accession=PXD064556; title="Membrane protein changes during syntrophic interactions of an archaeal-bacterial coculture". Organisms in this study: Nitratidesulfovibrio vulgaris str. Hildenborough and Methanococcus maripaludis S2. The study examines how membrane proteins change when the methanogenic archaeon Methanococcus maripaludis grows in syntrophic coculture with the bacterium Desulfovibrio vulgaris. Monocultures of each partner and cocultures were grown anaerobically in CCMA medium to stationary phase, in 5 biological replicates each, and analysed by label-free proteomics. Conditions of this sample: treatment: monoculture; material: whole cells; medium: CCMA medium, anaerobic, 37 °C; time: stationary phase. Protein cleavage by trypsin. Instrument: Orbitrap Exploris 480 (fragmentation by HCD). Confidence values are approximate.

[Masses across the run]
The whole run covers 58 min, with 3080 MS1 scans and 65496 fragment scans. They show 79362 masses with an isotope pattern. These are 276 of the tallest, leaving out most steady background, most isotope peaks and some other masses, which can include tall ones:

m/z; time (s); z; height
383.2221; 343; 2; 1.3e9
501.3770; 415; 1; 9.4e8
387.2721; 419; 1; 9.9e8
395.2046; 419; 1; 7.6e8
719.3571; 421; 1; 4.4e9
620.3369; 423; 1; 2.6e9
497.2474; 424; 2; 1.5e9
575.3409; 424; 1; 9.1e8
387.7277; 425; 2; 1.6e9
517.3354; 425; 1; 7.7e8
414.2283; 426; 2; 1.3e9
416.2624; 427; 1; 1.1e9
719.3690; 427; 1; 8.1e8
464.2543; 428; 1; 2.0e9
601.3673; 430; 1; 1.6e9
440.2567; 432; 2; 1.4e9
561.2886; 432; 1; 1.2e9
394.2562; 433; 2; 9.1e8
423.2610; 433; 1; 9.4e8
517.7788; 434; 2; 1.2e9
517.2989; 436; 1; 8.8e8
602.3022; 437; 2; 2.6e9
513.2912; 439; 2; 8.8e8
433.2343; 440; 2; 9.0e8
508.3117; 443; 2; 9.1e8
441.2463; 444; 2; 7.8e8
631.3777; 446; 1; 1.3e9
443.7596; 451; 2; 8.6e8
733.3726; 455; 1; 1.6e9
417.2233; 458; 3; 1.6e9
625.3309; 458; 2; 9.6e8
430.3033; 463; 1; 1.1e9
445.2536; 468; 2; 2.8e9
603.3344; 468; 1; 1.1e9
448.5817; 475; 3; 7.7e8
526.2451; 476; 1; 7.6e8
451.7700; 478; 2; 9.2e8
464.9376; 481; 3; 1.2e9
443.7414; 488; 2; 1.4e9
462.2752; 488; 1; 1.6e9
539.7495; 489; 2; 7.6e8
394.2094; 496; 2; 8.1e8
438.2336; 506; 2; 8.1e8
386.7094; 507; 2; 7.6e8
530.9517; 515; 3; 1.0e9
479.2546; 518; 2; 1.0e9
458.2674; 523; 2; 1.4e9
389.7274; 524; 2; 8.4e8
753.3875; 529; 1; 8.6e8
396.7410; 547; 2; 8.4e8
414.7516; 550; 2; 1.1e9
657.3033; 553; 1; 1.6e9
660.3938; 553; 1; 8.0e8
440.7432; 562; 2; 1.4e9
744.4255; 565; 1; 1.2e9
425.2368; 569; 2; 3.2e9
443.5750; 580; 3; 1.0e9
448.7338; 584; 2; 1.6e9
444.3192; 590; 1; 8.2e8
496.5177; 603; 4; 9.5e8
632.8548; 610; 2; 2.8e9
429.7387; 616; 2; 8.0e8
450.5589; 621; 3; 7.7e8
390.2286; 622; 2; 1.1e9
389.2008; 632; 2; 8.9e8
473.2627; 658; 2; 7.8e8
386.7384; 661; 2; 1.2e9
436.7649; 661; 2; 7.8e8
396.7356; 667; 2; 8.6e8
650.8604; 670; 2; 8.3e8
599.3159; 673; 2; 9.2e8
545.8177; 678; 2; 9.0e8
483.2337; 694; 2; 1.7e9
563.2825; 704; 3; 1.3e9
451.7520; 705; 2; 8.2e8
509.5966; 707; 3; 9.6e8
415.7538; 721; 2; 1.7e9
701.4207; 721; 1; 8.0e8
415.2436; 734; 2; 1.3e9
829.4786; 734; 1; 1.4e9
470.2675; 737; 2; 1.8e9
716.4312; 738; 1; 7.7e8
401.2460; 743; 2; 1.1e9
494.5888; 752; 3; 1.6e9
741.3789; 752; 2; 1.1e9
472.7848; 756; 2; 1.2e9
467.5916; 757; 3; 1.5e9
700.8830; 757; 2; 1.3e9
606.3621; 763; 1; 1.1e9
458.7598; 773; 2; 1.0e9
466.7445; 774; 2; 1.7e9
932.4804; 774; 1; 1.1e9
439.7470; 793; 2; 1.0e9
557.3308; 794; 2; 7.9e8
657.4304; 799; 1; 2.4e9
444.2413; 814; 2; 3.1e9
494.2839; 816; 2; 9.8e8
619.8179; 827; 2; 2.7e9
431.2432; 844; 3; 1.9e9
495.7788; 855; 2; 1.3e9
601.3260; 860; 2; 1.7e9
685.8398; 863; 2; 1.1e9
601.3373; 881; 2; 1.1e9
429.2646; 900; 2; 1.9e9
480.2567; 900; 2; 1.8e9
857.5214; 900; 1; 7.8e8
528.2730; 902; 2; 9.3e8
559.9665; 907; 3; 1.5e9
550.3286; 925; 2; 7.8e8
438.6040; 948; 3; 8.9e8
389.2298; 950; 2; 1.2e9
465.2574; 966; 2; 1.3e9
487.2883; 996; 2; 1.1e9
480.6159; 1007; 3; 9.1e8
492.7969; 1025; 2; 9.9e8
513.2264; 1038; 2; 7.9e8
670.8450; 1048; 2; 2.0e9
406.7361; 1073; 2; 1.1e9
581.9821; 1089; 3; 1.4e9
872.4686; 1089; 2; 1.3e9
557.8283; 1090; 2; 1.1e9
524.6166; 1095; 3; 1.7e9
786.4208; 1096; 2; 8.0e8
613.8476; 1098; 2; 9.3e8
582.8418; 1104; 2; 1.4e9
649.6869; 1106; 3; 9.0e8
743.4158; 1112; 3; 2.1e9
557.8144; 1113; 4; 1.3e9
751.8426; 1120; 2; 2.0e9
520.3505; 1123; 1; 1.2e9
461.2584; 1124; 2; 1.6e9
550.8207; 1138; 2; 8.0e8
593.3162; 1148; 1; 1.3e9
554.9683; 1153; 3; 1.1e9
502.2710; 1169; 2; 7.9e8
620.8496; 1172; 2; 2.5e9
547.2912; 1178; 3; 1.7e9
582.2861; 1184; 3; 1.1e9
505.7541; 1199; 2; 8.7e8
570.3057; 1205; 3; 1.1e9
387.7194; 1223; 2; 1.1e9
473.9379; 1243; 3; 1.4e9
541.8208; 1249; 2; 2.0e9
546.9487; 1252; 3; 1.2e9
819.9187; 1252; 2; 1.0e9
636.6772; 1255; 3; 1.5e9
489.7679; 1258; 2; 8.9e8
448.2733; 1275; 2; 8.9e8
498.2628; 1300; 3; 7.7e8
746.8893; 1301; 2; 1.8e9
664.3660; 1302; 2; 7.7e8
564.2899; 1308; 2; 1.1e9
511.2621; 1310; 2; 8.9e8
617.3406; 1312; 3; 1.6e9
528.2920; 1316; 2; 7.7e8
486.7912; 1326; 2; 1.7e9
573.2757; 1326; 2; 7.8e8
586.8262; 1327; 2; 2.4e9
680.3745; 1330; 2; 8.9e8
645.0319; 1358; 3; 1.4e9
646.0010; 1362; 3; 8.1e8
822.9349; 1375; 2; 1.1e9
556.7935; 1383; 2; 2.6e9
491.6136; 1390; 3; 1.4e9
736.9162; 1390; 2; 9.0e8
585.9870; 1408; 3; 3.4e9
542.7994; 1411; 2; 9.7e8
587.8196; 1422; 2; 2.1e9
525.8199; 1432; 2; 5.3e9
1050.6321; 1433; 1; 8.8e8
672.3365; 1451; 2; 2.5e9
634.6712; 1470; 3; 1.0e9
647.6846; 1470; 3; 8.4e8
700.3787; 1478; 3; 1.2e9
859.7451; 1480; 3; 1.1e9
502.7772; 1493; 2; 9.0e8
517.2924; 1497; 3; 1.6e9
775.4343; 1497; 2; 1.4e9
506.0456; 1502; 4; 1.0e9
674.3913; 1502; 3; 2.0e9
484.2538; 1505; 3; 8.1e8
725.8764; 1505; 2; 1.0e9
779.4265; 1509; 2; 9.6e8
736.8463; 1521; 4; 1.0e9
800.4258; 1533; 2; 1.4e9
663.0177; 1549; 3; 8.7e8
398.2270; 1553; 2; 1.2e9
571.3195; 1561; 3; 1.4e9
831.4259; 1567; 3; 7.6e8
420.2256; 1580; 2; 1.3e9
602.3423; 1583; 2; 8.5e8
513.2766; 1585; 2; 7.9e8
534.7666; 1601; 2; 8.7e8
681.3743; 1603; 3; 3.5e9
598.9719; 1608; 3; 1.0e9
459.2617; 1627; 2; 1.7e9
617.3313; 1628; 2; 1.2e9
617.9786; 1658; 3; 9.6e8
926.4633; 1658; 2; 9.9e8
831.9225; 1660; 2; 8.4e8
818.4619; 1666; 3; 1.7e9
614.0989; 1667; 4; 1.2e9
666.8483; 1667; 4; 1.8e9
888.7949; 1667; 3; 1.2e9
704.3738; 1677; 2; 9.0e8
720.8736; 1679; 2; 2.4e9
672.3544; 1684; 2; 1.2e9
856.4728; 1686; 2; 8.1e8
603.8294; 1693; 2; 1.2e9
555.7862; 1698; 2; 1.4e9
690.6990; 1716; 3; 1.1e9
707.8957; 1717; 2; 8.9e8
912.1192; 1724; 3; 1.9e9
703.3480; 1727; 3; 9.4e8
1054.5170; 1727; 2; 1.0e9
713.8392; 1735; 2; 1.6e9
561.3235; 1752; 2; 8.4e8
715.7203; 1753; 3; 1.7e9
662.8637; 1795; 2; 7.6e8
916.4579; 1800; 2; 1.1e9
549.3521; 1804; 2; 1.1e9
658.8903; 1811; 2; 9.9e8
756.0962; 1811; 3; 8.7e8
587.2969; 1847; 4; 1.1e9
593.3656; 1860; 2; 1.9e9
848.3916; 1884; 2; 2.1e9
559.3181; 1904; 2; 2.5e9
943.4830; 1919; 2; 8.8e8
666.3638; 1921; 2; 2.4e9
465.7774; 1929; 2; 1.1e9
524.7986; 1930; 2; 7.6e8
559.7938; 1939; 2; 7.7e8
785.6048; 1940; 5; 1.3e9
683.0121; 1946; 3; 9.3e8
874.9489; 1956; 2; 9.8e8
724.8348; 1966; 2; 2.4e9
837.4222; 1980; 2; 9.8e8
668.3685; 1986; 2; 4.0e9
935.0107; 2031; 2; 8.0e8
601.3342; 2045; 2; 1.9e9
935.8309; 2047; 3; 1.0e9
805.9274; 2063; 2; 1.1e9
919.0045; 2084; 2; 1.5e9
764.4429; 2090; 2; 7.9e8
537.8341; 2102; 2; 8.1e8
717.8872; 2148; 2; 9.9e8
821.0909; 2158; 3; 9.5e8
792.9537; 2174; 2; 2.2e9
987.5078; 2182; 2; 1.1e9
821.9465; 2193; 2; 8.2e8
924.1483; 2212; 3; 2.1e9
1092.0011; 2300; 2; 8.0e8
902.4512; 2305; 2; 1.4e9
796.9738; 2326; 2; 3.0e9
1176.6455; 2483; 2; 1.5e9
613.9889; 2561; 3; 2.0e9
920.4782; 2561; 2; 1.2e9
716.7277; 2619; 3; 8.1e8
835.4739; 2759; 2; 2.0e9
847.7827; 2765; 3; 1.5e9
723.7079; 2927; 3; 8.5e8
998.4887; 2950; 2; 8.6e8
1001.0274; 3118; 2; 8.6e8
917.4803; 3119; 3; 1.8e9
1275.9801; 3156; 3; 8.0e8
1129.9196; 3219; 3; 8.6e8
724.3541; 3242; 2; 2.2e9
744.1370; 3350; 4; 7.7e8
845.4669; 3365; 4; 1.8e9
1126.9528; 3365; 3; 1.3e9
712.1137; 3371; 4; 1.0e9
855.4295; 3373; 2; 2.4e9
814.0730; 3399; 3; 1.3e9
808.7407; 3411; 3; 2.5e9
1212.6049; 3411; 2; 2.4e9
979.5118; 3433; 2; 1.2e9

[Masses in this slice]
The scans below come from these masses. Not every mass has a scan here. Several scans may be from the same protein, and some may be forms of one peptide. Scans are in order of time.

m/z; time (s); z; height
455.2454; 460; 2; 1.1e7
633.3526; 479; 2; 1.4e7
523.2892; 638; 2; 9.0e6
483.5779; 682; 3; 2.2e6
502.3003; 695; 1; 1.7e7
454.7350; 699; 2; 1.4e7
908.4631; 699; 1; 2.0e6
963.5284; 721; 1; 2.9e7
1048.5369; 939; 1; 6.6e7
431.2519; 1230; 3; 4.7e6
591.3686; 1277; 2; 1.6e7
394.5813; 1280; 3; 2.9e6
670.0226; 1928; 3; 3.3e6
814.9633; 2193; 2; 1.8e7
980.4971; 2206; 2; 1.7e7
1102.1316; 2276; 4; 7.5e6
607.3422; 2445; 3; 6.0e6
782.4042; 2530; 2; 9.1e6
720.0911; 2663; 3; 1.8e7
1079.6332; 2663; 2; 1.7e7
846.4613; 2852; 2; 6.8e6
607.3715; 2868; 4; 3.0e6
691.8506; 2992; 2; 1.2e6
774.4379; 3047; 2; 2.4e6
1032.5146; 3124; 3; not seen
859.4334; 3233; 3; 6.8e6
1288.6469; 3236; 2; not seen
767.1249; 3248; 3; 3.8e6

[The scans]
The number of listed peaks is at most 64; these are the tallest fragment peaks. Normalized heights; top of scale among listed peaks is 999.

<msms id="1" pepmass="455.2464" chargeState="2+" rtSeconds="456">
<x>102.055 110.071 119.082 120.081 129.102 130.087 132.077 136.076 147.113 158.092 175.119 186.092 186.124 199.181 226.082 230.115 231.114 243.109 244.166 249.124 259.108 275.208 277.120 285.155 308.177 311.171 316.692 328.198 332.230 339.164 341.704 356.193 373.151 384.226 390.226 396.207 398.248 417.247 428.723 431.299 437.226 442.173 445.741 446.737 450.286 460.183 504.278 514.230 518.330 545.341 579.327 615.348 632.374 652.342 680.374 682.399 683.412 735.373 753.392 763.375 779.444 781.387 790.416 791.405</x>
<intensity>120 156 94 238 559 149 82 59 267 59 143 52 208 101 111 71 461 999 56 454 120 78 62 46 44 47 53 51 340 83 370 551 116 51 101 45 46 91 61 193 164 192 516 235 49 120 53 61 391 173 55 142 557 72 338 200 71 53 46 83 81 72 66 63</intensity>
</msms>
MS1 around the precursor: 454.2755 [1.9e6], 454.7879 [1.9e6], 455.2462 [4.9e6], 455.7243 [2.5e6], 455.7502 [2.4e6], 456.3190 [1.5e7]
Suggested sequence: unassigned

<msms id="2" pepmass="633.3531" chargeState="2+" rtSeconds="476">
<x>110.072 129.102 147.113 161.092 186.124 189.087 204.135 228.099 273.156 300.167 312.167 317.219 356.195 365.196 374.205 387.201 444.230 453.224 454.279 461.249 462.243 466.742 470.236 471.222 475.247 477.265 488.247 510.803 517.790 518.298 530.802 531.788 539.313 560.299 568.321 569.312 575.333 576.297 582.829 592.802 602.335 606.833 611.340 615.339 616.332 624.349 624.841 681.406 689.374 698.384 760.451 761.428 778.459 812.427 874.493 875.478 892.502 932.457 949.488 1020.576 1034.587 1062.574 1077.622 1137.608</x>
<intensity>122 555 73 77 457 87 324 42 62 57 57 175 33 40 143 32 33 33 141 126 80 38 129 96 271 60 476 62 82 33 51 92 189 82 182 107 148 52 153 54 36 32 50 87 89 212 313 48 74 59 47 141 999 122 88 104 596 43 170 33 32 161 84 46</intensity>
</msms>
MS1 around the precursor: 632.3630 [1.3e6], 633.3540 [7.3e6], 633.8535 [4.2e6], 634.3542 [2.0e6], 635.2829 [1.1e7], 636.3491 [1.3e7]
Suggested sequence: unidentified

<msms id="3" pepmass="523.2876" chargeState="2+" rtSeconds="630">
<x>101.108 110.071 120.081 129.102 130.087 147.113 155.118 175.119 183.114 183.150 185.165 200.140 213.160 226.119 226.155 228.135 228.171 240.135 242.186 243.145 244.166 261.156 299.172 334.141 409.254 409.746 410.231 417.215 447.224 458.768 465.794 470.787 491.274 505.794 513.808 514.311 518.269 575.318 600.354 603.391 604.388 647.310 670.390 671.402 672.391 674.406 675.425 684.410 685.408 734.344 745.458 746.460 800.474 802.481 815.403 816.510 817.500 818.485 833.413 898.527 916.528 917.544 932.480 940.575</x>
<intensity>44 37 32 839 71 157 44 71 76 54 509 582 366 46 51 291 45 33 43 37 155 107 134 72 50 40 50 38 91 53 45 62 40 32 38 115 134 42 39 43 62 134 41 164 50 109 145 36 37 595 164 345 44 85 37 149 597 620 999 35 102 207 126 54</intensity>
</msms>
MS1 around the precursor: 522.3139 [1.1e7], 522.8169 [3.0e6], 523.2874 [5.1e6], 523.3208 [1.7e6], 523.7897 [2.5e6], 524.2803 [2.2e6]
Suggested sequence: IVVSETQNR - high, 99%
Peaks accounted for: 175.12 is y1, 518.27 is y4, 647.31 is y5, 734.34 is y6, 833.41 is y7, 932.48 is y8, 213.16 is b2, 815.40 is y7-H2O, 185.17 is a2

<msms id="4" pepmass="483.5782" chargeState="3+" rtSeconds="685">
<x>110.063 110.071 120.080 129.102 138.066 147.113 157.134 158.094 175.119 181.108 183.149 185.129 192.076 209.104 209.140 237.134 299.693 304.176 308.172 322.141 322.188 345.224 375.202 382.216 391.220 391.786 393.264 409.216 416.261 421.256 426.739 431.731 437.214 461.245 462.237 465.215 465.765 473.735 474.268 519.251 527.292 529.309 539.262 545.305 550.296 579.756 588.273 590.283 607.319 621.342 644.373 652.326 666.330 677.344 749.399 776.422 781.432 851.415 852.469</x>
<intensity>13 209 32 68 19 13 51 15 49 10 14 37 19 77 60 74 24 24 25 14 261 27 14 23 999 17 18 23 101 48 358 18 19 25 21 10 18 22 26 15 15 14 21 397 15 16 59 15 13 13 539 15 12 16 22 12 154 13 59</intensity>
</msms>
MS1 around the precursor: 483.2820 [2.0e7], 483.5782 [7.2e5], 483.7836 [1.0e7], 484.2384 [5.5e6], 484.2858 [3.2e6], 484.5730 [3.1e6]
Suggested sequence: unknown

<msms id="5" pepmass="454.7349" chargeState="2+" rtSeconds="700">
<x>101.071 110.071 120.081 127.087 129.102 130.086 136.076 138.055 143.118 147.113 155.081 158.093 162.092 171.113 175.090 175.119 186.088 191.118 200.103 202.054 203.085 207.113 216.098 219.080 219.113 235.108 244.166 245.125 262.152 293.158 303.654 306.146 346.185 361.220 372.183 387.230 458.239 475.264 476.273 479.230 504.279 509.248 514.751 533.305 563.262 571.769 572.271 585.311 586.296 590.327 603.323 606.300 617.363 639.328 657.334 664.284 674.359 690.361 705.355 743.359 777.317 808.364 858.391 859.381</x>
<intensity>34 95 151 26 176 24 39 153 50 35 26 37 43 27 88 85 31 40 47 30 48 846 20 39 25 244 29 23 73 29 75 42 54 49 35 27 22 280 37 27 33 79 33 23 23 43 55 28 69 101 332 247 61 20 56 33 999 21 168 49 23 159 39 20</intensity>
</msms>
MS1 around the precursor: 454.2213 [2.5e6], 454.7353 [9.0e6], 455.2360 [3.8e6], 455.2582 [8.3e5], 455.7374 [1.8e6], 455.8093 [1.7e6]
Suggested sequence: SFAQNVSR - high, 99%
Peaks accounted for: 175.12 is y1, 262.15 is y2, 361.22 is y3, 475.26 is y4, 603.32 is y5, 674.36 is y6, 235.11 is b2, 306.15 is b3, 158.09 is y1-NH3, 245.13 is y2-NH3, 458.24 is y4-NH3, 585.31 is y5-H2O, 586.30 is y5-NH3, 293.16 is y5-H2O²⁺, 657.33 is y6-NH3, 207.11 is a2, 191.12 is int(FA-CO), 200.10 is int(AQ), 219.11 is int(FA), 101.07 is immonium Q, 120.08 is immonium F

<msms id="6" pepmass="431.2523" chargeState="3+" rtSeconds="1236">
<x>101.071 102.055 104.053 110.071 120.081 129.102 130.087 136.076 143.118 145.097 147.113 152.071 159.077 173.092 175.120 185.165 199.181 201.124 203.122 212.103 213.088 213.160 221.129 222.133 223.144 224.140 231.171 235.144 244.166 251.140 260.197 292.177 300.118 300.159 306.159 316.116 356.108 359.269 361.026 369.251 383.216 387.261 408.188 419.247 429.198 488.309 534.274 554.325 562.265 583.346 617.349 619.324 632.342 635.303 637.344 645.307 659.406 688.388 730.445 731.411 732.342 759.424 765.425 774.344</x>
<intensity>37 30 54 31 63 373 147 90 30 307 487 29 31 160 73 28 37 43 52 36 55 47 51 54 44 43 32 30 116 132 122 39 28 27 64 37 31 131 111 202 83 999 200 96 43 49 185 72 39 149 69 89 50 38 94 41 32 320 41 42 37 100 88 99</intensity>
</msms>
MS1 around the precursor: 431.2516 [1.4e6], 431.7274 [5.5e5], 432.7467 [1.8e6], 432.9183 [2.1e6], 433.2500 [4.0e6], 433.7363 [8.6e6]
Suggested sequence: no confident match

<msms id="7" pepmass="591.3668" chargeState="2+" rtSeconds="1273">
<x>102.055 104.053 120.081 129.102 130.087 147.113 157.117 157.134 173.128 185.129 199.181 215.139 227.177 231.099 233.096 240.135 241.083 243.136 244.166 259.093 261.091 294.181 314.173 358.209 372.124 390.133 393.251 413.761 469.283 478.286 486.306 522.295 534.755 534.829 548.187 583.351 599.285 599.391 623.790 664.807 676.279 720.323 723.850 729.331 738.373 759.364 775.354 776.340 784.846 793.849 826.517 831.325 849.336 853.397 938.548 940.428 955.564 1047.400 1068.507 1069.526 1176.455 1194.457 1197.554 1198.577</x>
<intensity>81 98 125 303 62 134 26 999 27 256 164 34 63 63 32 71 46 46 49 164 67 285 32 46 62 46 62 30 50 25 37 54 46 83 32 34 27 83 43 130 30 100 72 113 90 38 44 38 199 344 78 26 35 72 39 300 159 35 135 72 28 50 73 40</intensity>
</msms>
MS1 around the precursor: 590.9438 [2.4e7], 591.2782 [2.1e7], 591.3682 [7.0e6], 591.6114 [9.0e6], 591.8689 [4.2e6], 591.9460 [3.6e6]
Suggested sequence: ILENLIKNPK - high, 99%
Peaks accounted for: 147.11 is y1, 244.17 is y2, 358.21 is y3, 486.31 is y4, 599.39 is y5, 826.52 is y7, 413.76 is y7²⁺, 955.56 is y8, 478.29 is y8²⁺, 534.83 is y9²⁺, 227.18 is b2, 583.35 is b5, 129.10 is y1-H2O, 130.09 is y1-NH3, 469.28 is y4-NH3, 938.55 is y8-NH3, 199.18 is a2, 102.06 is immonium E
Apparently also in the isolation window: AIEEMEKSDSEEVFK [z=3] - 185.13 is b2, 294.18 is y2, 314.17 is b3, 393.25 is y3, 522.30 is y4, 738.37 is y6, 853.40 is y7, 940.43 is y8

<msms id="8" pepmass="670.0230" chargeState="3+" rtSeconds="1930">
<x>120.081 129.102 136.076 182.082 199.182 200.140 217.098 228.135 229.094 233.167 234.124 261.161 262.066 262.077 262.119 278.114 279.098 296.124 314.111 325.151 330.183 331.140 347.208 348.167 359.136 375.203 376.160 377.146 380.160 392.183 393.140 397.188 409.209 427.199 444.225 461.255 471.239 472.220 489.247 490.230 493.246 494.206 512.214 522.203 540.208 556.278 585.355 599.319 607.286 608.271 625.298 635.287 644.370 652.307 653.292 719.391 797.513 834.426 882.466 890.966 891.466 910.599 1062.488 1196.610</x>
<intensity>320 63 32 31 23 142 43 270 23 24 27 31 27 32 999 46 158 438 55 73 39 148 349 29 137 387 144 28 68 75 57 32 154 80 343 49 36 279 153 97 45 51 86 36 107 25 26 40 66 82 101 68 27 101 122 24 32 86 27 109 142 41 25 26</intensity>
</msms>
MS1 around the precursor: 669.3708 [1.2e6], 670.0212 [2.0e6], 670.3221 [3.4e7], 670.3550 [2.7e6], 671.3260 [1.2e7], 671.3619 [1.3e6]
Suggested sequence: NLIDDIKSHNDVLNIER - fairly high, 90%
Peaks accounted for: 644.37 is y5, 1196.61 is y10, 719.39 is y12²⁺, 834.43 is y14²⁺, 890.97 is y15²⁺, 228.14 is b2, 882.47 is b8-NH3, 200.14 is a2, 891.47 is y15²⁺ isotope

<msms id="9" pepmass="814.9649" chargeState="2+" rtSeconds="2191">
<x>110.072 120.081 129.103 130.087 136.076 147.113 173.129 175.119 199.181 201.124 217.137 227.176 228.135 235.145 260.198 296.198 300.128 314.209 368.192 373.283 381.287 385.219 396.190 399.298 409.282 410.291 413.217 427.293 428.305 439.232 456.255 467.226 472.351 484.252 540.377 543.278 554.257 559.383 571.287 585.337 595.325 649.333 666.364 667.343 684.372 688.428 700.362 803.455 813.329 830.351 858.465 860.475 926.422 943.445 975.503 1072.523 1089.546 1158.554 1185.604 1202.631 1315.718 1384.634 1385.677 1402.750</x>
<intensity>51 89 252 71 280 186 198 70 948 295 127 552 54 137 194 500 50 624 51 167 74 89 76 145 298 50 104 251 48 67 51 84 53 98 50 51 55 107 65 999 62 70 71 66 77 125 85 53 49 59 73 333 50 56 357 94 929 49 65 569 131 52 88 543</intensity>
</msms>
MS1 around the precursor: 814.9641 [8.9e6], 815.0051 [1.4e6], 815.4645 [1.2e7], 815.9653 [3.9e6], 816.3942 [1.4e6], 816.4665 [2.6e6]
Suggested sequence: IISLLNDGDESVILK - high, 99%
Peaks accounted for: 147.11 is y1, 260.20 is y2, 373.28 is y3, 472.35 is y4, 559.38 is y5, 688.43 is y6, 803.46 is y7, 860.48 is y8, 975.50 is y9, 1089.55 is y10, 1202.63 is y11, 1315.72 is y12, 1402.75 is y13, 227.18 is b2, 314.21 is b3, 427.29 is b4, 540.38 is b5, 129.10 is y1-H2O, 130.09 is y1-NH3, 1072.52 is y10-NH3, 1185.60 is y11-NH3, 296.20 is b3-H2O, 409.28 is b4-H2O, 199.18 is a2, 399.30 is a4, 173.13 is int(IS-CO), 201.12 is int(IS), 228.14 is int(LN)

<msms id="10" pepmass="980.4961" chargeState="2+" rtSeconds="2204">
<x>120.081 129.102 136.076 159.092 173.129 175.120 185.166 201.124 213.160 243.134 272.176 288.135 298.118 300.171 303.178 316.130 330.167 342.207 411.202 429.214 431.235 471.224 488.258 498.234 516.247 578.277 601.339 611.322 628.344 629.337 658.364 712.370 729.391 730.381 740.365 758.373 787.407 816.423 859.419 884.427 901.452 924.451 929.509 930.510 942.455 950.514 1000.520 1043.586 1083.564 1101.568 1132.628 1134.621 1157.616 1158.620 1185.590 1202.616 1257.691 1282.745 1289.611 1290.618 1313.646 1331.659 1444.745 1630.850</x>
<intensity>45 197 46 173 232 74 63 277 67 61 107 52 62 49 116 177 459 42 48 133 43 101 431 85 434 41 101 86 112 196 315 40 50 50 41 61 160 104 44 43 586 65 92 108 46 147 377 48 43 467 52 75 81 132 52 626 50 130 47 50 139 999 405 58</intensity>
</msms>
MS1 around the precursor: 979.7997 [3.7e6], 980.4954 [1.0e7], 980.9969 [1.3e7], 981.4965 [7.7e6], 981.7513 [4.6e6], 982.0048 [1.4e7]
Suggested sequence: SIEWIETTVNEGIGQGAR - high, 99%
Peaks accounted for: 175.12 is y1, 303.18 is y3, 431.24 is y4, 488.26 is y5, 601.34 is y6, 658.36 is y7, 787.41 is y8, 901.45 is y9, 1000.52 is y10, 1101.57 is y11, 1202.62 is y12, 1331.66 is y13, 1444.75 is y14, 201.12 is b2, 330.17 is b3, 516.25 is b4, 629.34 is b5, 758.37 is b6, 859.42 is b7, 884.43 is y9-NH3, 1083.56 is y11-H2O, 1185.59 is y12-NH3, 1313.65 is y13-H2O, 498.23 is b4-H2O, 611.32 is b5-H2O, 740.37 is b6-H2O, 942.46 is b8-H2O, 173.13 is a2, 730.38 is a6, 243.13 is int(IE), 272.18 is int(WI-CO), 288.14 is int(EW-CO), 298.12 is int(EW-H2O), 300.17 is int(WI), 316.13 is int(EW), 411.20 is int(IEW-H2O), 429.21 is int(IEW), 159.09 is immonium W
Apparently also in the isolation window: VLEMNDVDILSTPELNR [z=2] - 213.16 is b2, 628.34 is y5, 729.39 is y6, 816.42 is y7, 929.51 is y8, 1157.62 is y10

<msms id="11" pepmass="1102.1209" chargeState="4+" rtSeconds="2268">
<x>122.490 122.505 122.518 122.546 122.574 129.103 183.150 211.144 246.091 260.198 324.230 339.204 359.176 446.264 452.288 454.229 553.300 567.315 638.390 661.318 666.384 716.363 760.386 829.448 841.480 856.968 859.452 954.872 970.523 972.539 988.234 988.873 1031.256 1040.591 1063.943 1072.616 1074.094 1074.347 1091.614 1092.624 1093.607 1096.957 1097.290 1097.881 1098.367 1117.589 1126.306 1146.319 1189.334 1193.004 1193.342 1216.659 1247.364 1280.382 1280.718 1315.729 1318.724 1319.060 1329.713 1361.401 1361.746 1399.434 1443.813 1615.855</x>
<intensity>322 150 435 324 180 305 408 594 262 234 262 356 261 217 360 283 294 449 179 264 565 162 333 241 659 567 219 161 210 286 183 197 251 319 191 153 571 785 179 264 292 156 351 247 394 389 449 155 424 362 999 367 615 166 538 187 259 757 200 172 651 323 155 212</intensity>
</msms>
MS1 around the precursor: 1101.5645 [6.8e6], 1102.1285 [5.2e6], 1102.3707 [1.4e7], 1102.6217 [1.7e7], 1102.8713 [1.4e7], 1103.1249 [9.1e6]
Suggested sequence: LPIQDVYSITGVGTVPVGRVETGIIKPGDKVVFEPAGAVGEIK - fairly high, 90%
Peaks accounted for: 260.20 is y2, 446.26 is y4, 841.48 is y9, 970.52 is y10, 1117.59 is y11, 1216.66 is y12, 1315.73 is y13, 1443.81 is y14, 856.97 is y17²⁺, 954.87 is y28³⁺, 1040.59 is y31³⁺, 1092.62 is y33³⁺, 1126.31 is y34³⁺, 1193.00 is y36³⁺, 1247.36 is y37³⁺, 1280.38 is y38³⁺, 1318.72 is y39³⁺, 1361.40 is y40³⁺, 211.14 is b2, 324.23 is b3, 452.29 is b4, 567.32 is b5, 666.38 is b6, 829.45 is b7, 1063.94 is b31³⁺, 1096.96 is b32³⁺, 129.10 is y1-H2O, 183.15 is a2, 638.39 is a6, 339.20 is int(PIQ), 454.23 is int(PIQD), 553.30 is int(PIQDV), 716.36 is int(PIQDVY), 1097.29 is b32³⁺ isotope, 1193.34 is y36³⁺ isotope, 1280.72 is y38³⁺ isotope, 1319.06 is y39³⁺ isotope, 1361.75 is y40³⁺ isotope
Apparently also in the isolation window: NMITGASQADAAVLVVNVDDAK [z=2] - 246.09 is b2, 359.18 is b3, 661.32 is y6, 760.39 is y7, 859.45 is y8, 972.54 is y9

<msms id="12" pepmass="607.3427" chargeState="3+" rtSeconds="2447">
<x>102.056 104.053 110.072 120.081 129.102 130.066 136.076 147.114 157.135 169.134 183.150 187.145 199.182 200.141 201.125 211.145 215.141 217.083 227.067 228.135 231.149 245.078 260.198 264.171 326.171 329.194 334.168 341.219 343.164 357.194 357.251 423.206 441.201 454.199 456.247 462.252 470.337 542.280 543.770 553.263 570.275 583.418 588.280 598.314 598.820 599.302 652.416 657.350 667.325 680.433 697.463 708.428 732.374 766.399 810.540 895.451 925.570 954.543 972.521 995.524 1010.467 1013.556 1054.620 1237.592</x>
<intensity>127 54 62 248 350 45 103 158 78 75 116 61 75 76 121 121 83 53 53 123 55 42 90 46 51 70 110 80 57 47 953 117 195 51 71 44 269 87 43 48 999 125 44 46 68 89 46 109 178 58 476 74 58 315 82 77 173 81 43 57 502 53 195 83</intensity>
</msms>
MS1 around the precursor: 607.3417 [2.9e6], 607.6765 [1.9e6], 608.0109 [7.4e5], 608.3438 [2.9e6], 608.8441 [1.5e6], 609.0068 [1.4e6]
Suggested sequence: KYMFPVEDINLLPLK - high, 99%
Peaks accounted for: 147.11 is y1, 260.20 is y2, 357.25 is y3, 470.34 is y4, 583.42 is y5, 697.46 is y6, 810.54 is y7, 925.57 is y8, 1054.62 is y9, 423.21 is b3, 570.28 is b4, 667.33 is b5, 334.17 is b5²⁺, 766.40 is b6, 895.45 is b7, 1010.47 is b8, 1237.59 is b10, 732.37 is b12²⁺, 129.10 is y1-H2O, 680.43 is y6-NH3, 264.17 is a2, 542.28 is a4, 183.15 is int(LP-CO), 200.14 is int(IN-CO), 211.15 is int(LP), 217.08 is int(ED-CO), 227.07 is int(ED-H2O), 228.14 is int(IN), 245.08 is int(ED), 326.17 is int(PVE), 341.22 is int(INL), 343.16 is int(DIN), 441.20 is int(PVED), 456.25 is int(DINL), 102.06 is immonium E, 104.05 is immonium M, 120.08 is immonium F, 136.08 is immonium Y

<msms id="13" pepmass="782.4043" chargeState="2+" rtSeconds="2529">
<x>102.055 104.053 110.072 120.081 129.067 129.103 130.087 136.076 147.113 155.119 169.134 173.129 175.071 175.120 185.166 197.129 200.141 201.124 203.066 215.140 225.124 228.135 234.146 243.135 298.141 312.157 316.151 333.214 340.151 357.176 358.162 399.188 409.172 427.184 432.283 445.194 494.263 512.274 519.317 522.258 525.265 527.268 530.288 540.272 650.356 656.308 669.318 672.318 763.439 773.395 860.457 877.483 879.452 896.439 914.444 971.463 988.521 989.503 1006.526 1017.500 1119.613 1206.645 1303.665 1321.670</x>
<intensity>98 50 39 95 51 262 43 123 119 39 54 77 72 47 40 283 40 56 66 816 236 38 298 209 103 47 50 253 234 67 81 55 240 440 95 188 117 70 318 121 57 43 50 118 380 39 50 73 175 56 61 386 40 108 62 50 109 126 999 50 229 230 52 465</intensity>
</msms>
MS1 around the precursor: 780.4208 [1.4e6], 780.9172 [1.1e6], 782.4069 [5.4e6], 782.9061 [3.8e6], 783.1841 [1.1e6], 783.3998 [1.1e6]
Suggested sequence: EIDSIENLMSVVSK - high, 99%
Peaks accounted for: 147.11 is y1, 234.15 is y2, 333.21 is y3, 432.28 is y4, 519.32 is y5, 650.36 is y6, 763.44 is y7, 877.48 is y8, 1006.53 is y9, 1119.61 is y10, 1206.65 is y11, 1321.67 is y12, 243.14 is b2, 358.16 is b3, 445.19 is b4, 914.44 is b8, 129.10 is y1-H2O, 130.09 is y1-NH3, 860.46 is y8-NH3, 988.52 is y9-H2O, 989.50 is y9-NH3, 1303.67 is y12-H2O, 225.12 is b2-H2O, 340.15 is b3-H2O, 427.18 is b4-H2O, 540.27 is b5-H2O, 896.44 is b8-H2O, 102.06 is a1, 215.14 is a2, 773.40 is p-H2O²⁺, 173.13 is int(SI-CO), 175.07 is int(DS-CO), 200.14 is int(NL-CO), 201.12 is int(SI), 203.07 is int(DS), 228.14 is int(NL), 298.14 is int(IDS-H2O), 316.15 is int(IDS), 357.18 is int(IEN), 104.05 is immonium M

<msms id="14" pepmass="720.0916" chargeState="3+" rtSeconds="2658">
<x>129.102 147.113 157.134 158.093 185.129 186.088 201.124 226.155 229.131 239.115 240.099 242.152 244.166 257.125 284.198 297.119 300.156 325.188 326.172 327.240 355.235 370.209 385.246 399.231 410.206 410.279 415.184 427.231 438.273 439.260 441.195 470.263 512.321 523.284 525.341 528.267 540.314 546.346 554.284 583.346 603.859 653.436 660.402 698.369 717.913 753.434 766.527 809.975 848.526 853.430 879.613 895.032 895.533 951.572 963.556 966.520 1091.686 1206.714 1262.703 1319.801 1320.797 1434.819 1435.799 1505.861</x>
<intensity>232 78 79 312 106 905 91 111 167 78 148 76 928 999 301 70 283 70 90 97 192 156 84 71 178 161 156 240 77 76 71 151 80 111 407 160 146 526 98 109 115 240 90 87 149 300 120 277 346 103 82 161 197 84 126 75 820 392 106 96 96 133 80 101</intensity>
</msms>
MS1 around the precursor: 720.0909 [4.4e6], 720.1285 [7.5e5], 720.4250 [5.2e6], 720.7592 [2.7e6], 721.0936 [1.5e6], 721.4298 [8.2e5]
Suggested sequence: NAALGILADIDPDLIKPAIPK - high, 99%
Peaks accounted for: 147.11 is y1, 244.17 is y2, 525.34 is y5, 653.44 is y6, 766.53 is y7, 879.61 is y8, 1091.69 is y10, 546.35 is y10²⁺, 1206.71 is y11, 603.86 is y11²⁺, 1319.80 is y12, 660.40 is y12²⁺, 1434.82 is y13, 717.91 is y13²⁺, 1505.86 is y14, 753.43 is y14²⁺, 809.98 is y15²⁺, 895.03 is y17²⁺, 951.57 is y18²⁺, 186.09 is b2, 257.13 is b3, 370.21 is b4, 427.23 is b5, 540.31 is b6, 129.10 is y1-H2O, 226.16 is y2-H2O, 410.28 is y4-H2O, 239.12 is b3-H2O, 240.10 is b3-NH3, 410.21 is b5-NH3, 523.28 is b6-NH3, 158.09 is a2, 229.13 is a3, 512.32 is a6, 157.13 is int(AL-CO), 185.13 is int(AL), 242.15 is int(ALG), 284.20 is int(LGI), 300.16 is int(LAD), 326.17 is int(IDP), 355.24 is int(ALGI), 415.18 is int(ADID), 895.53 is y17²⁺ isotope, 1320.80 is y12 isotope

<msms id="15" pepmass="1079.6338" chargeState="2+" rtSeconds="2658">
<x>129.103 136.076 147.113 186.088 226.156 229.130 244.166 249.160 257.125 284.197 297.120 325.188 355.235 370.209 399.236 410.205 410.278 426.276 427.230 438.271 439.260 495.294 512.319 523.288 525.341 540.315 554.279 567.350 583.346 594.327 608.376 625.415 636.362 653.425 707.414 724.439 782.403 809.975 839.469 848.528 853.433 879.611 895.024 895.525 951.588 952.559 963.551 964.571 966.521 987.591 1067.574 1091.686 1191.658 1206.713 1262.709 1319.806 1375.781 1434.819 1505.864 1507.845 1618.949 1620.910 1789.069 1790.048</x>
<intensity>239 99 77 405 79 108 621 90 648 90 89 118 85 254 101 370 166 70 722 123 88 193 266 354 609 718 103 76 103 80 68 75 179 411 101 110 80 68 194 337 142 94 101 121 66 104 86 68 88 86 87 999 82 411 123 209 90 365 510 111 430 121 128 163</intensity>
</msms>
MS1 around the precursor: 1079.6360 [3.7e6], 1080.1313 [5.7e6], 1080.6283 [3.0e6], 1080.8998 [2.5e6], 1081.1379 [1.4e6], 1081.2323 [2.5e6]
Same neutral mass as scan 14, at another charge and at about the same time. Shared peaks include that scan's y8, y10, y11, y12, y13, y14, y15²⁺ and y17²⁺.
Suggested sequence: NAALGILADIDPDLIKPAIPK - high, 99%
Peaks accounted for: 147.11 is y1, 244.17 is y2, 525.34 is y5, 879.61 is y8, 1091.69 is y10, 1206.71 is y11, 1319.81 is y12, 1434.82 is y13, 1505.86 is y14, 1618.95 is y15, 809.98 is y15²⁺, 1789.07 is y17, 895.02 is y17²⁺, 186.09 is b2, 257.13 is b3, 370.21 is b4, 427.23 is b5, 540.32 is b6, 724.44 is b8, 839.47 is b9, 952.56 is b10, 1067.57 is b11, 129.10 is y1-H2O, 226.16 is y2-H2O, 410.28 is y4-H2O, 410.21 is b5-NH3, 523.29 is b6-NH3, 707.41 is b8-NH3, 229.13 is a3, 399.24 is a5, 512.32 is a6, 284.20 is int(LGI), 355.24 is int(ALGI), 567.35 is int(PDLIK), 895.53 is y17²⁺ isotope

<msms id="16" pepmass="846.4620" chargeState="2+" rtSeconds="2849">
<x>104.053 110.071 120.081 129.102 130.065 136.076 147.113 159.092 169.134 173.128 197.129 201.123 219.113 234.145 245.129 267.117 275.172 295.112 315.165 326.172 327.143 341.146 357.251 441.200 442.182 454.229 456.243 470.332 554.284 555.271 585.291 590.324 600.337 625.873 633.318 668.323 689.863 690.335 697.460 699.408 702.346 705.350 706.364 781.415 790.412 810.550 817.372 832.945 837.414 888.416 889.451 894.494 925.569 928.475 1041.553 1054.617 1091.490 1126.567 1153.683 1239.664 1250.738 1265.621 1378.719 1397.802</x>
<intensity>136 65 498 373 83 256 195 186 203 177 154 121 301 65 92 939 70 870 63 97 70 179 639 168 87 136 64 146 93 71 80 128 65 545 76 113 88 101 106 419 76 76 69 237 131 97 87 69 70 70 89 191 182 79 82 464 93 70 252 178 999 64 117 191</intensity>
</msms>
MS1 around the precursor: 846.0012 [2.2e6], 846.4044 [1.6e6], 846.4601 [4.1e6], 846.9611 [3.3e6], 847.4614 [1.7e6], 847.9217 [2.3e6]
Against scan 12, this peptide measures about 128.10 Da lighter. The peaks in common include scan 12's y1, y3, y4, y6, y7, y8 and y9. Moved by the same mass: scan 12's b3 to 295.11 (b2 here), b4 to 442.18 (b3 here).
Suggested sequence: YMFPVEDINLLPLK - high, 99%
Peaks accounted for: 147.11 is y1, 357.25 is y3, 470.33 is y4, 697.46 is y6, 810.55 is y7, 925.57 is y8, 1054.62 is y9, 1153.68 is y10, 1250.74 is y11, 625.87 is y11²⁺, 1397.80 is y12, 699.41 is y12²⁺, 295.11 is b2, 442.18 is b3, 129.10 is y1-H2O, 1091.49 is b9-H2O, 267.12 is a2, 169.13 is int(PV-CO), 197.13 is int(PV), 245.13 is int(FP), 326.17 is int(PVE), 441.20 is int(PVED), 456.24 is int(DINL), 554.28 is int(PVEDI), 668.32 is int(PVEDIN), 104.05 is immonium M, 120.08 is immonium F, 136.08 is immonium Y

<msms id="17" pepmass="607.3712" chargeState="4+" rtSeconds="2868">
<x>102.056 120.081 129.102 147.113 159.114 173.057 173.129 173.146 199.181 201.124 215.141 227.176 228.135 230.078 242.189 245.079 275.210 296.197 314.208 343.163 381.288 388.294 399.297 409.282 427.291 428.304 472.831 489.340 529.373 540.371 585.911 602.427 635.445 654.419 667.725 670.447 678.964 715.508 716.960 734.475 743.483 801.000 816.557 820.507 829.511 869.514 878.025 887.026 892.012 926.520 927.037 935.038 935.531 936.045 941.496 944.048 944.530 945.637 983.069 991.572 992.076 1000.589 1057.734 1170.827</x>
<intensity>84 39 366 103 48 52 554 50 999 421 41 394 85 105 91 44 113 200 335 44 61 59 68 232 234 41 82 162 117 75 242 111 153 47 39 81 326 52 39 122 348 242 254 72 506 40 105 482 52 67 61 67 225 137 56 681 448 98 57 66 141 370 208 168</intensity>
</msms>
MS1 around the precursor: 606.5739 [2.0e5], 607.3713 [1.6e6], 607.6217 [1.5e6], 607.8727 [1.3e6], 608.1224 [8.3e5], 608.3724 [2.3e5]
Relative to scan 9, this peptide measures about 797.54 Da heavier. The peaks in common include that scan's b2, b3, b4, b5 and y1. Moved by the same mass: scan 9's y2 to 1057.73 (y9 here), y3 to 1170.83 (y10 here).
Suggested sequence: IISLLNDGDESVILKTLLTLKK - high, 99%
Peaks accounted for: 147.11 is y1, 275.21 is y2, 388.29 is y3, 489.34 is y4, 602.43 is y5, 715.51 is y6, 816.56 is y7, 472.83 is y8²⁺, 1057.73 is y9, 529.37 is y9²⁺, 1170.83 is y10, 585.91 is y10²⁺, 635.45 is y11²⁺, 678.96 is y12²⁺, 743.48 is y13²⁺, 801.00 is y14²⁺, 829.51 is y15²⁺, 887.03 is y16²⁺, 944.05 is y17²⁺, 1000.59 is y18²⁺, 227.18 is b2, 314.21 is b3, 427.29 is b4, 540.37 is b5, 654.42 is b6, 941.50 is b9, 129.10 is y1-H2O, 670.45 is y12-NH3²⁺, 734.48 is y13-H2O²⁺, 820.51 is y15-H2O²⁺, 878.03 is y16-H2O²⁺, 935.04 is y17-H2O²⁺, 935.53 is y17-NH3²⁺, 991.57 is y18-H2O²⁺, 992.08 is y18-NH3²⁺, 296.20 is b3-H2O, 409.28 is b4-H2O, 199.18 is a2, 399.30 is a4, 173.06 is int(DG), 173.13 is int(IS-CO), 201.12 is int(IS), 215.14 is int(TL), 228.14 is int(LN), 230.08 is int(ND), 242.19 is int(LK), 245.08 is int(DE), 343.16 is int(LND), 102.06 is immonium E

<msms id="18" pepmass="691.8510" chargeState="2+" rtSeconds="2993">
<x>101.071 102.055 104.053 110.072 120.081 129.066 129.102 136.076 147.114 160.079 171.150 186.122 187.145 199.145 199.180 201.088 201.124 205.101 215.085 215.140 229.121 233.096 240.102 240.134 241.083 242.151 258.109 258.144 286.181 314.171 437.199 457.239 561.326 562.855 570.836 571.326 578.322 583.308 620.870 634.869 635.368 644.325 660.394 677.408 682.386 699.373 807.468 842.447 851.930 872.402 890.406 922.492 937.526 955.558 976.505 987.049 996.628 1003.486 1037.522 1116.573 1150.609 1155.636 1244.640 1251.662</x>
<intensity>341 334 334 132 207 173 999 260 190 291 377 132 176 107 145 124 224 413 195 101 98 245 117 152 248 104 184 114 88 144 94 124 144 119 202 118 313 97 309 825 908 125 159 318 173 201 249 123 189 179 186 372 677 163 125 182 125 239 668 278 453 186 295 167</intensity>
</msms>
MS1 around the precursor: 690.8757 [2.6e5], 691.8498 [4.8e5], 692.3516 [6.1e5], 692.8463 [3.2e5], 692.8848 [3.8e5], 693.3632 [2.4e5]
Suggested sequence: MTLDDFVDSVLK - high, 99%
Peaks accounted for: 147.11 is y1, 561.33 is y5, 660.39 is y6, 807.47 is y7, 922.49 is y8, 1037.52 is y9, 1150.61 is y10, 1251.66 is y11, 233.10 is b2, 129.10 is y1-H2O, 215.09 is b2-H2O, 205.10 is a2, 104.05 is immonium M, 120.08 is immonium F

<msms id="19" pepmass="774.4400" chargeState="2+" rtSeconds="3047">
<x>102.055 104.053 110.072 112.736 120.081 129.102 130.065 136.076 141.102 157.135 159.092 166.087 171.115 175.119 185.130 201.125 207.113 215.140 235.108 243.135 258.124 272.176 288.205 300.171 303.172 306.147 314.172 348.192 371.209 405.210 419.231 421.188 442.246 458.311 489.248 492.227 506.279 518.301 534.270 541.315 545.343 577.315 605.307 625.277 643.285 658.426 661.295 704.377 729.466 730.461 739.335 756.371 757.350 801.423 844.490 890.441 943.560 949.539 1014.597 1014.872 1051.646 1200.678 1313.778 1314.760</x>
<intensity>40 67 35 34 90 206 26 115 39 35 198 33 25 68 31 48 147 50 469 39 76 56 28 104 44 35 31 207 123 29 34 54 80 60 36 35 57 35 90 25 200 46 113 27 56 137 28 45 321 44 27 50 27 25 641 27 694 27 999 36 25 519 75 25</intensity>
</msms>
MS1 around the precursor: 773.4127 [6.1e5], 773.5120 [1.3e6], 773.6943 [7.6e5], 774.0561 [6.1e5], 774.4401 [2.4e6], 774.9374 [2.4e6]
Suggested sequence: YALWAVDALSGIIR - high, 99%
Peaks accounted for: 175.12 is y1, 288.21 is y2, 458.31 is y4, 545.34 is y5, 658.43 is y6, 729.47 is y7, 844.49 is y8, 943.56 is y9, 1014.60 is y10, 1200.68 is y11, 235.11 is b2, 348.19 is b3, 534.27 is b4, 605.31 is b5, 704.38 is b6, 890.44 is b8, 207.11 is a2, 506.28 is a4, 577.32 is a5, 157.14 is int(AL-CO), 171.12 is int(AV), 185.13 is int(AL), 201.13 is int(LS), 258.12 is int(WA), 272.18 is int(LW-CO), 300.17 is int(LW), 371.21 is int(ALW), 442.25 is int(ALWA), 136.08 is immonium Y, 159.09 is immonium W

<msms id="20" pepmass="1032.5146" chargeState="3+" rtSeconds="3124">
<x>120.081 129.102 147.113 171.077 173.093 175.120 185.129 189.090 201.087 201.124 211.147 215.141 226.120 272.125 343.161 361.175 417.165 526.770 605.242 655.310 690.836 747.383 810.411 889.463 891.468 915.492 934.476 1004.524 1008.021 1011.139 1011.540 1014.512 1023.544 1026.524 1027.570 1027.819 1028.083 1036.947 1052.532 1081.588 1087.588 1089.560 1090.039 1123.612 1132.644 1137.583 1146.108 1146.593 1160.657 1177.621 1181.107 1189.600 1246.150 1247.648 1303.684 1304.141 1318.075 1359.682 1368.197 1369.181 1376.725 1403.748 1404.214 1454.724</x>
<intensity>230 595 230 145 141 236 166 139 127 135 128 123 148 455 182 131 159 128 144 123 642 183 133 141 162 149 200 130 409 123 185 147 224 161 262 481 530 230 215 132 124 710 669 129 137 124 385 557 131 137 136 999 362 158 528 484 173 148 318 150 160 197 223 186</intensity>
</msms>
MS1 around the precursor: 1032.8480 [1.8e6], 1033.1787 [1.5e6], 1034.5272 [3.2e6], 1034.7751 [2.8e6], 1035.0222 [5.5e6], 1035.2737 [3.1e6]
Suggested sequence: STTAEDLSIYFTNYIEDKLQKMDLEK - low, 45% / STTAEDISIYFTNYIEDKLQKMDLEK - low, 45%
Peaks accounted for under the best match: 147.11 is y1, 891.47 is y7, 1132.64 is y9, 1247.65 is y10, 1376.73 is y11, 934.48 is y15²⁺, 1008.02 is y16²⁺, 1089.56 is y17²⁺, 1146.11 is y18²⁺, 1189.60 is y19²⁺, 1246.15 is y20²⁺, 1303.68 is y21²⁺, 1368.20 is y22²⁺, 189.09 is b2, 361.18 is b4, 605.24 is b6, 129.10 is y1-H2O, 1359.68 is y11-NH3, 1137.58 is y18-NH3²⁺, 1181.11 is y19-NH3²⁺, 171.08 is b2-H2O, 272.13 is b3-H2O, 343.16 is b4-H2O, 1026.52 is p-H2O³⁺, 417.17 is int(TAED), 120.08 is immonium F

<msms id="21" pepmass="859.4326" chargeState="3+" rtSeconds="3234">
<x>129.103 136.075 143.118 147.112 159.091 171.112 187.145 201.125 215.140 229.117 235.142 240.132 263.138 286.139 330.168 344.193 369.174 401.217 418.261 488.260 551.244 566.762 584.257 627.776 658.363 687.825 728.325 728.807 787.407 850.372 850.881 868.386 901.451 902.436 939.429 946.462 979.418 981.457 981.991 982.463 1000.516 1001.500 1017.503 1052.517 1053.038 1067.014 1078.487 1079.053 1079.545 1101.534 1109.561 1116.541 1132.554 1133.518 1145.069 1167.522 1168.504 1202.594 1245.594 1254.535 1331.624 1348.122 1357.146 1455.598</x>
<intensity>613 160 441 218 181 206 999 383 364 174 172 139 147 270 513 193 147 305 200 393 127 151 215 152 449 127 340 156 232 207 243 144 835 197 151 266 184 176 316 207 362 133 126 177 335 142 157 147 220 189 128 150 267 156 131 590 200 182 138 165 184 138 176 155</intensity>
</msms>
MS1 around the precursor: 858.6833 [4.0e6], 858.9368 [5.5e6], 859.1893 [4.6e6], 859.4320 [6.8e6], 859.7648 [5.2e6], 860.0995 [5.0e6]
Relative to scan 10, this peptide measures about 616.30 Da heavier. The peaks in common include that scan's y5, y7, y8, y9, y10 and y12. Shifted by that mass: that scan's b3 to 946.46 (b8 here), b4 to 1132.55 (b9 here).
Suggested sequence: MDLEKSIEWIETTVNEGIGQGAR - fairly high, 90%
Peaks accounted for: 488.26 is y5, 658.36 is y7, 787.41 is y8, 901.45 is y9, 1000.52 is y10, 1202.59 is y12, 946.46 is b8, 1132.55 is b9, 566.76 is b9²⁺, 1245.59 is b10, 687.83 is b11²⁺, 330.17 is int(SIE), 159.09 is immonium W

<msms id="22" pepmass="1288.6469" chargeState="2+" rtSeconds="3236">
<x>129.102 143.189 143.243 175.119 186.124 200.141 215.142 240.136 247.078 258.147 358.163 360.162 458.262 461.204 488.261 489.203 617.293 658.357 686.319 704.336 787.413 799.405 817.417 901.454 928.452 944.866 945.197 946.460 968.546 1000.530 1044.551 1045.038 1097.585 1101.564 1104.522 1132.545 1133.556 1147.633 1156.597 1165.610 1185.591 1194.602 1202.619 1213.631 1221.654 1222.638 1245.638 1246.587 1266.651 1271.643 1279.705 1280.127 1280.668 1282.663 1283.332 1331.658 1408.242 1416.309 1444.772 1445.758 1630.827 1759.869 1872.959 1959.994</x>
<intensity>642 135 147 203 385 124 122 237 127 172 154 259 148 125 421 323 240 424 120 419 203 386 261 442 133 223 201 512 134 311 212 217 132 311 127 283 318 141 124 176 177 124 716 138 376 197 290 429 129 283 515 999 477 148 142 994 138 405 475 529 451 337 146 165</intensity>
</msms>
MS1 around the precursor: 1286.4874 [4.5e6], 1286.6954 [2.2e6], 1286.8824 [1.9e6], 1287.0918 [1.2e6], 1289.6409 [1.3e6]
The same neutral mass as scan 21, at another charge and at about the same time. Shared peaks include scan 21's b8, b9, y5, y7, y8, y9, y10 and y12.
Suggested sequence: MDLEKSIEWIETTVNEGIGQGAR - high, 99%
Peaks accounted for: 175.12 is y1, 488.26 is y5, 658.36 is y7, 787.41 is y8, 901.45 is y9, 1000.53 is y10, 1101.56 is y11, 1202.62 is y12, 1331.66 is y13, 1444.77 is y14, 1630.83 is y15, 1759.87 is y16, 1872.96 is y17, 1959.99 is y18, 1044.55 is y19²⁺, 1165.61 is y21²⁺, 247.08 is b2, 360.16 is b3, 489.20 is b4, 617.29 is b5, 704.34 is b6, 817.42 is b7, 946.46 is b8, 1132.55 is b9, 1245.64 is b10, 1045.04 is b18²⁺, 1185.59 is y12-NH3, 1156.60 is y21-H2O²⁺, 686.32 is b6-H2O, 799.41 is b7-H2O, 928.45 is b8-H2O, 1280.13 is p-NH3²⁺, 240.14 is int(EK-H2O), 258.15 is int(EK), 358.16 is int(DLE), 458.26 is int(LEKS), 1133.56 is b9 isotope

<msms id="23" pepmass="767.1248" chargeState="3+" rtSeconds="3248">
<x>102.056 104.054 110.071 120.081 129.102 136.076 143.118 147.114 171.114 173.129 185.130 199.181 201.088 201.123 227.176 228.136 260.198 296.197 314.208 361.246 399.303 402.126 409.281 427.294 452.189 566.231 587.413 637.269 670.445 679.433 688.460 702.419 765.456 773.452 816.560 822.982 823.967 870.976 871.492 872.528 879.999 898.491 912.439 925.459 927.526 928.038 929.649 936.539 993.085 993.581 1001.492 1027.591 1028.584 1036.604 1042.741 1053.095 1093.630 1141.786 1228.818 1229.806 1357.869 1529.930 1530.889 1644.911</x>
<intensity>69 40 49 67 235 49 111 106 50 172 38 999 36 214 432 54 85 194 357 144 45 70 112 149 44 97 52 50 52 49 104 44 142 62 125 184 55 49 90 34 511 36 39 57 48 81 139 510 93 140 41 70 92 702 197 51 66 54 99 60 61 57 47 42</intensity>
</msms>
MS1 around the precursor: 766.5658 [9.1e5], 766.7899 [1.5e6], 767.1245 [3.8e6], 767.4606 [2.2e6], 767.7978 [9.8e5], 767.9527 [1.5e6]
Suggested sequence: IISLLNDGDESVILKTLLTLK at M+1 - high, 99%
Peaks accounted for: 147.11 is y1, 260.20 is y2, 361.25 is y3, 587.41 is y5, 688.46 is y6, 816.56 is y7, 929.65 is y8, 1042.74 is y9, 1141.79 is y10, 1228.82 is y11, 1357.87 is y12, 679.43 is y12²⁺, 1529.93 is y14, 765.46 is y14²⁺, 822.98 is y15²⁺, 880.00 is y16²⁺, 936.54 is y17²⁺, 993.09 is y18²⁺, 1036.60 is y19²⁺, 227.18 is b2, 314.21 is b3, 427.29 is b4, 129.10 is y1-H2O, 670.45 is y6-H2O, 870.98 is y16-H2O²⁺, 871.49 is y16-NH3²⁺, 927.53 is y17-H2O²⁺, 928.04 is y17-NH3²⁺, 1027.59 is y19-H2O²⁺, 296.20 is b3-H2O, 409.28 is b4-H2O, 199.18 is a2, 173.13 is int(IS-CO), 201.12 is int(IS), 228.14 is int(LN), 402.13 is int(NDGD), 102.06 is immonium E, 993.58 is y18²⁺ isotope

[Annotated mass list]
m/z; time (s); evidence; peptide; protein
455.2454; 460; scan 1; unlabelled; -
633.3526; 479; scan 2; unlabelled; -
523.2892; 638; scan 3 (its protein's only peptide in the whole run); IVVSETQNR; birA (rests on one peptide)
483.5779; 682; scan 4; unlabelled; -
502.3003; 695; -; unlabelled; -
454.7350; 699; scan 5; SFAQNVSR; Metal-dependent phophohydrolase related protein (Q6LY70)
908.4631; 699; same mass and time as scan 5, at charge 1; SFAQNVSR; Metal-dependent phophohydrolase related protein (Q6LY70)
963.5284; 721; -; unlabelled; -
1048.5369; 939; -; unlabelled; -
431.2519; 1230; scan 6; unlabelled; -
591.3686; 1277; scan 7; ILENLIKNPK; HEAT repeat protein (Q6LYF8)
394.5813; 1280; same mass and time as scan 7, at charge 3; ILENLIKNPK; HEAT repeat protein (Q6LYF8)
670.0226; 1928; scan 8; NLIDDIKSHNDVLNIER; Metal-dependent phophohydrolase related protein (Q6LY70)
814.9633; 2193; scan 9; IISLLNDGDESVILK; HEAT repeat protein (Q6LYF8)
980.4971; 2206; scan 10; SIEWIETTVNEGIGQGAR; 6-pyruvoyl tetrahydropterin synthase (Q6LXU7)
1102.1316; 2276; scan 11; LPIQDVYSITGVGTVPVGRVETGIIKPGDKVVFEPAGAVGEIK; -
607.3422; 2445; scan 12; KYMFPVEDINLLPLK; 6-pyruvoyl tetrahydropterin synthase (Q6LXU7)
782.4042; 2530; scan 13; EIDSIENLMSVVSK; HEAT repeat protein (Q6LYF8)
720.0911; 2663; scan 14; NAALGILADIDPDLIKPAIPK; HEAT repeat protein (Q6LYF8)
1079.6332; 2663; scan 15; NAALGILADIDPDLIKPAIPK; HEAT repeat protein (Q6LYF8)
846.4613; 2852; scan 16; YMFPVEDINLLPLK; 6-pyruvoyl tetrahydropterin synthase (Q6LXU7)
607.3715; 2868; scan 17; IISLLNDGDESVILKTLLTLKK; HEAT repeat protein (Q6LYF8)
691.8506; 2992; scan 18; MTLDDFVDSVLK; Metal-dependent phophohydrolase related protein (Q6LY70)
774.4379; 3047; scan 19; YALWAVDALSGIIR; Metal-dependent phophohydrolase related protein (Q6LY70)
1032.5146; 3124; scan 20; STTAEDLSIYFTNYIEDKLQKMDLEK (I or L uncertain); 6-pyruvoyl tetrahydropterin synthase (Q6LXU7)
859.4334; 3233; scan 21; MDLEKSIEWIETTVNEGIGQGAR; 6-pyruvoyl tetrahydropterin synthase (Q6LXU7)
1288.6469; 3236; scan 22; MDLEKSIEWIETTVNEGIGQGAR; 6-pyruvoyl tetrahydropterin synthase (Q6LXU7)
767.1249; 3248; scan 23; IISLLNDGDESVILKTLLTLK at M+1; HEAT repeat protein (Q6LYF8)

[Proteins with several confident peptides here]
- Scans 5, 8, 18 and 19: 4 peptides of Metal-dependent phophohydrolase related protein (MMP1121, Q6LY70). These scans cover residues 86-102, 108-121, 148-155 and 167-178 of its 187 residues.
- Scans 7, 9, 13, 14, 15, 17 and 23: 6 peptides of HEAT repeat protein (MMP1033, Q6LYF8). These scans cover residues 750-763, 779-788 and 888-930 of its 976 residues.
- Scans 10, 12, 16, 20, 21 and 22: 5 peptides of 6-pyruvoyl tetrahydropterin synthase (MMP1250, Q6LXU7). These scans cover residues 103-161 of its 167 residues.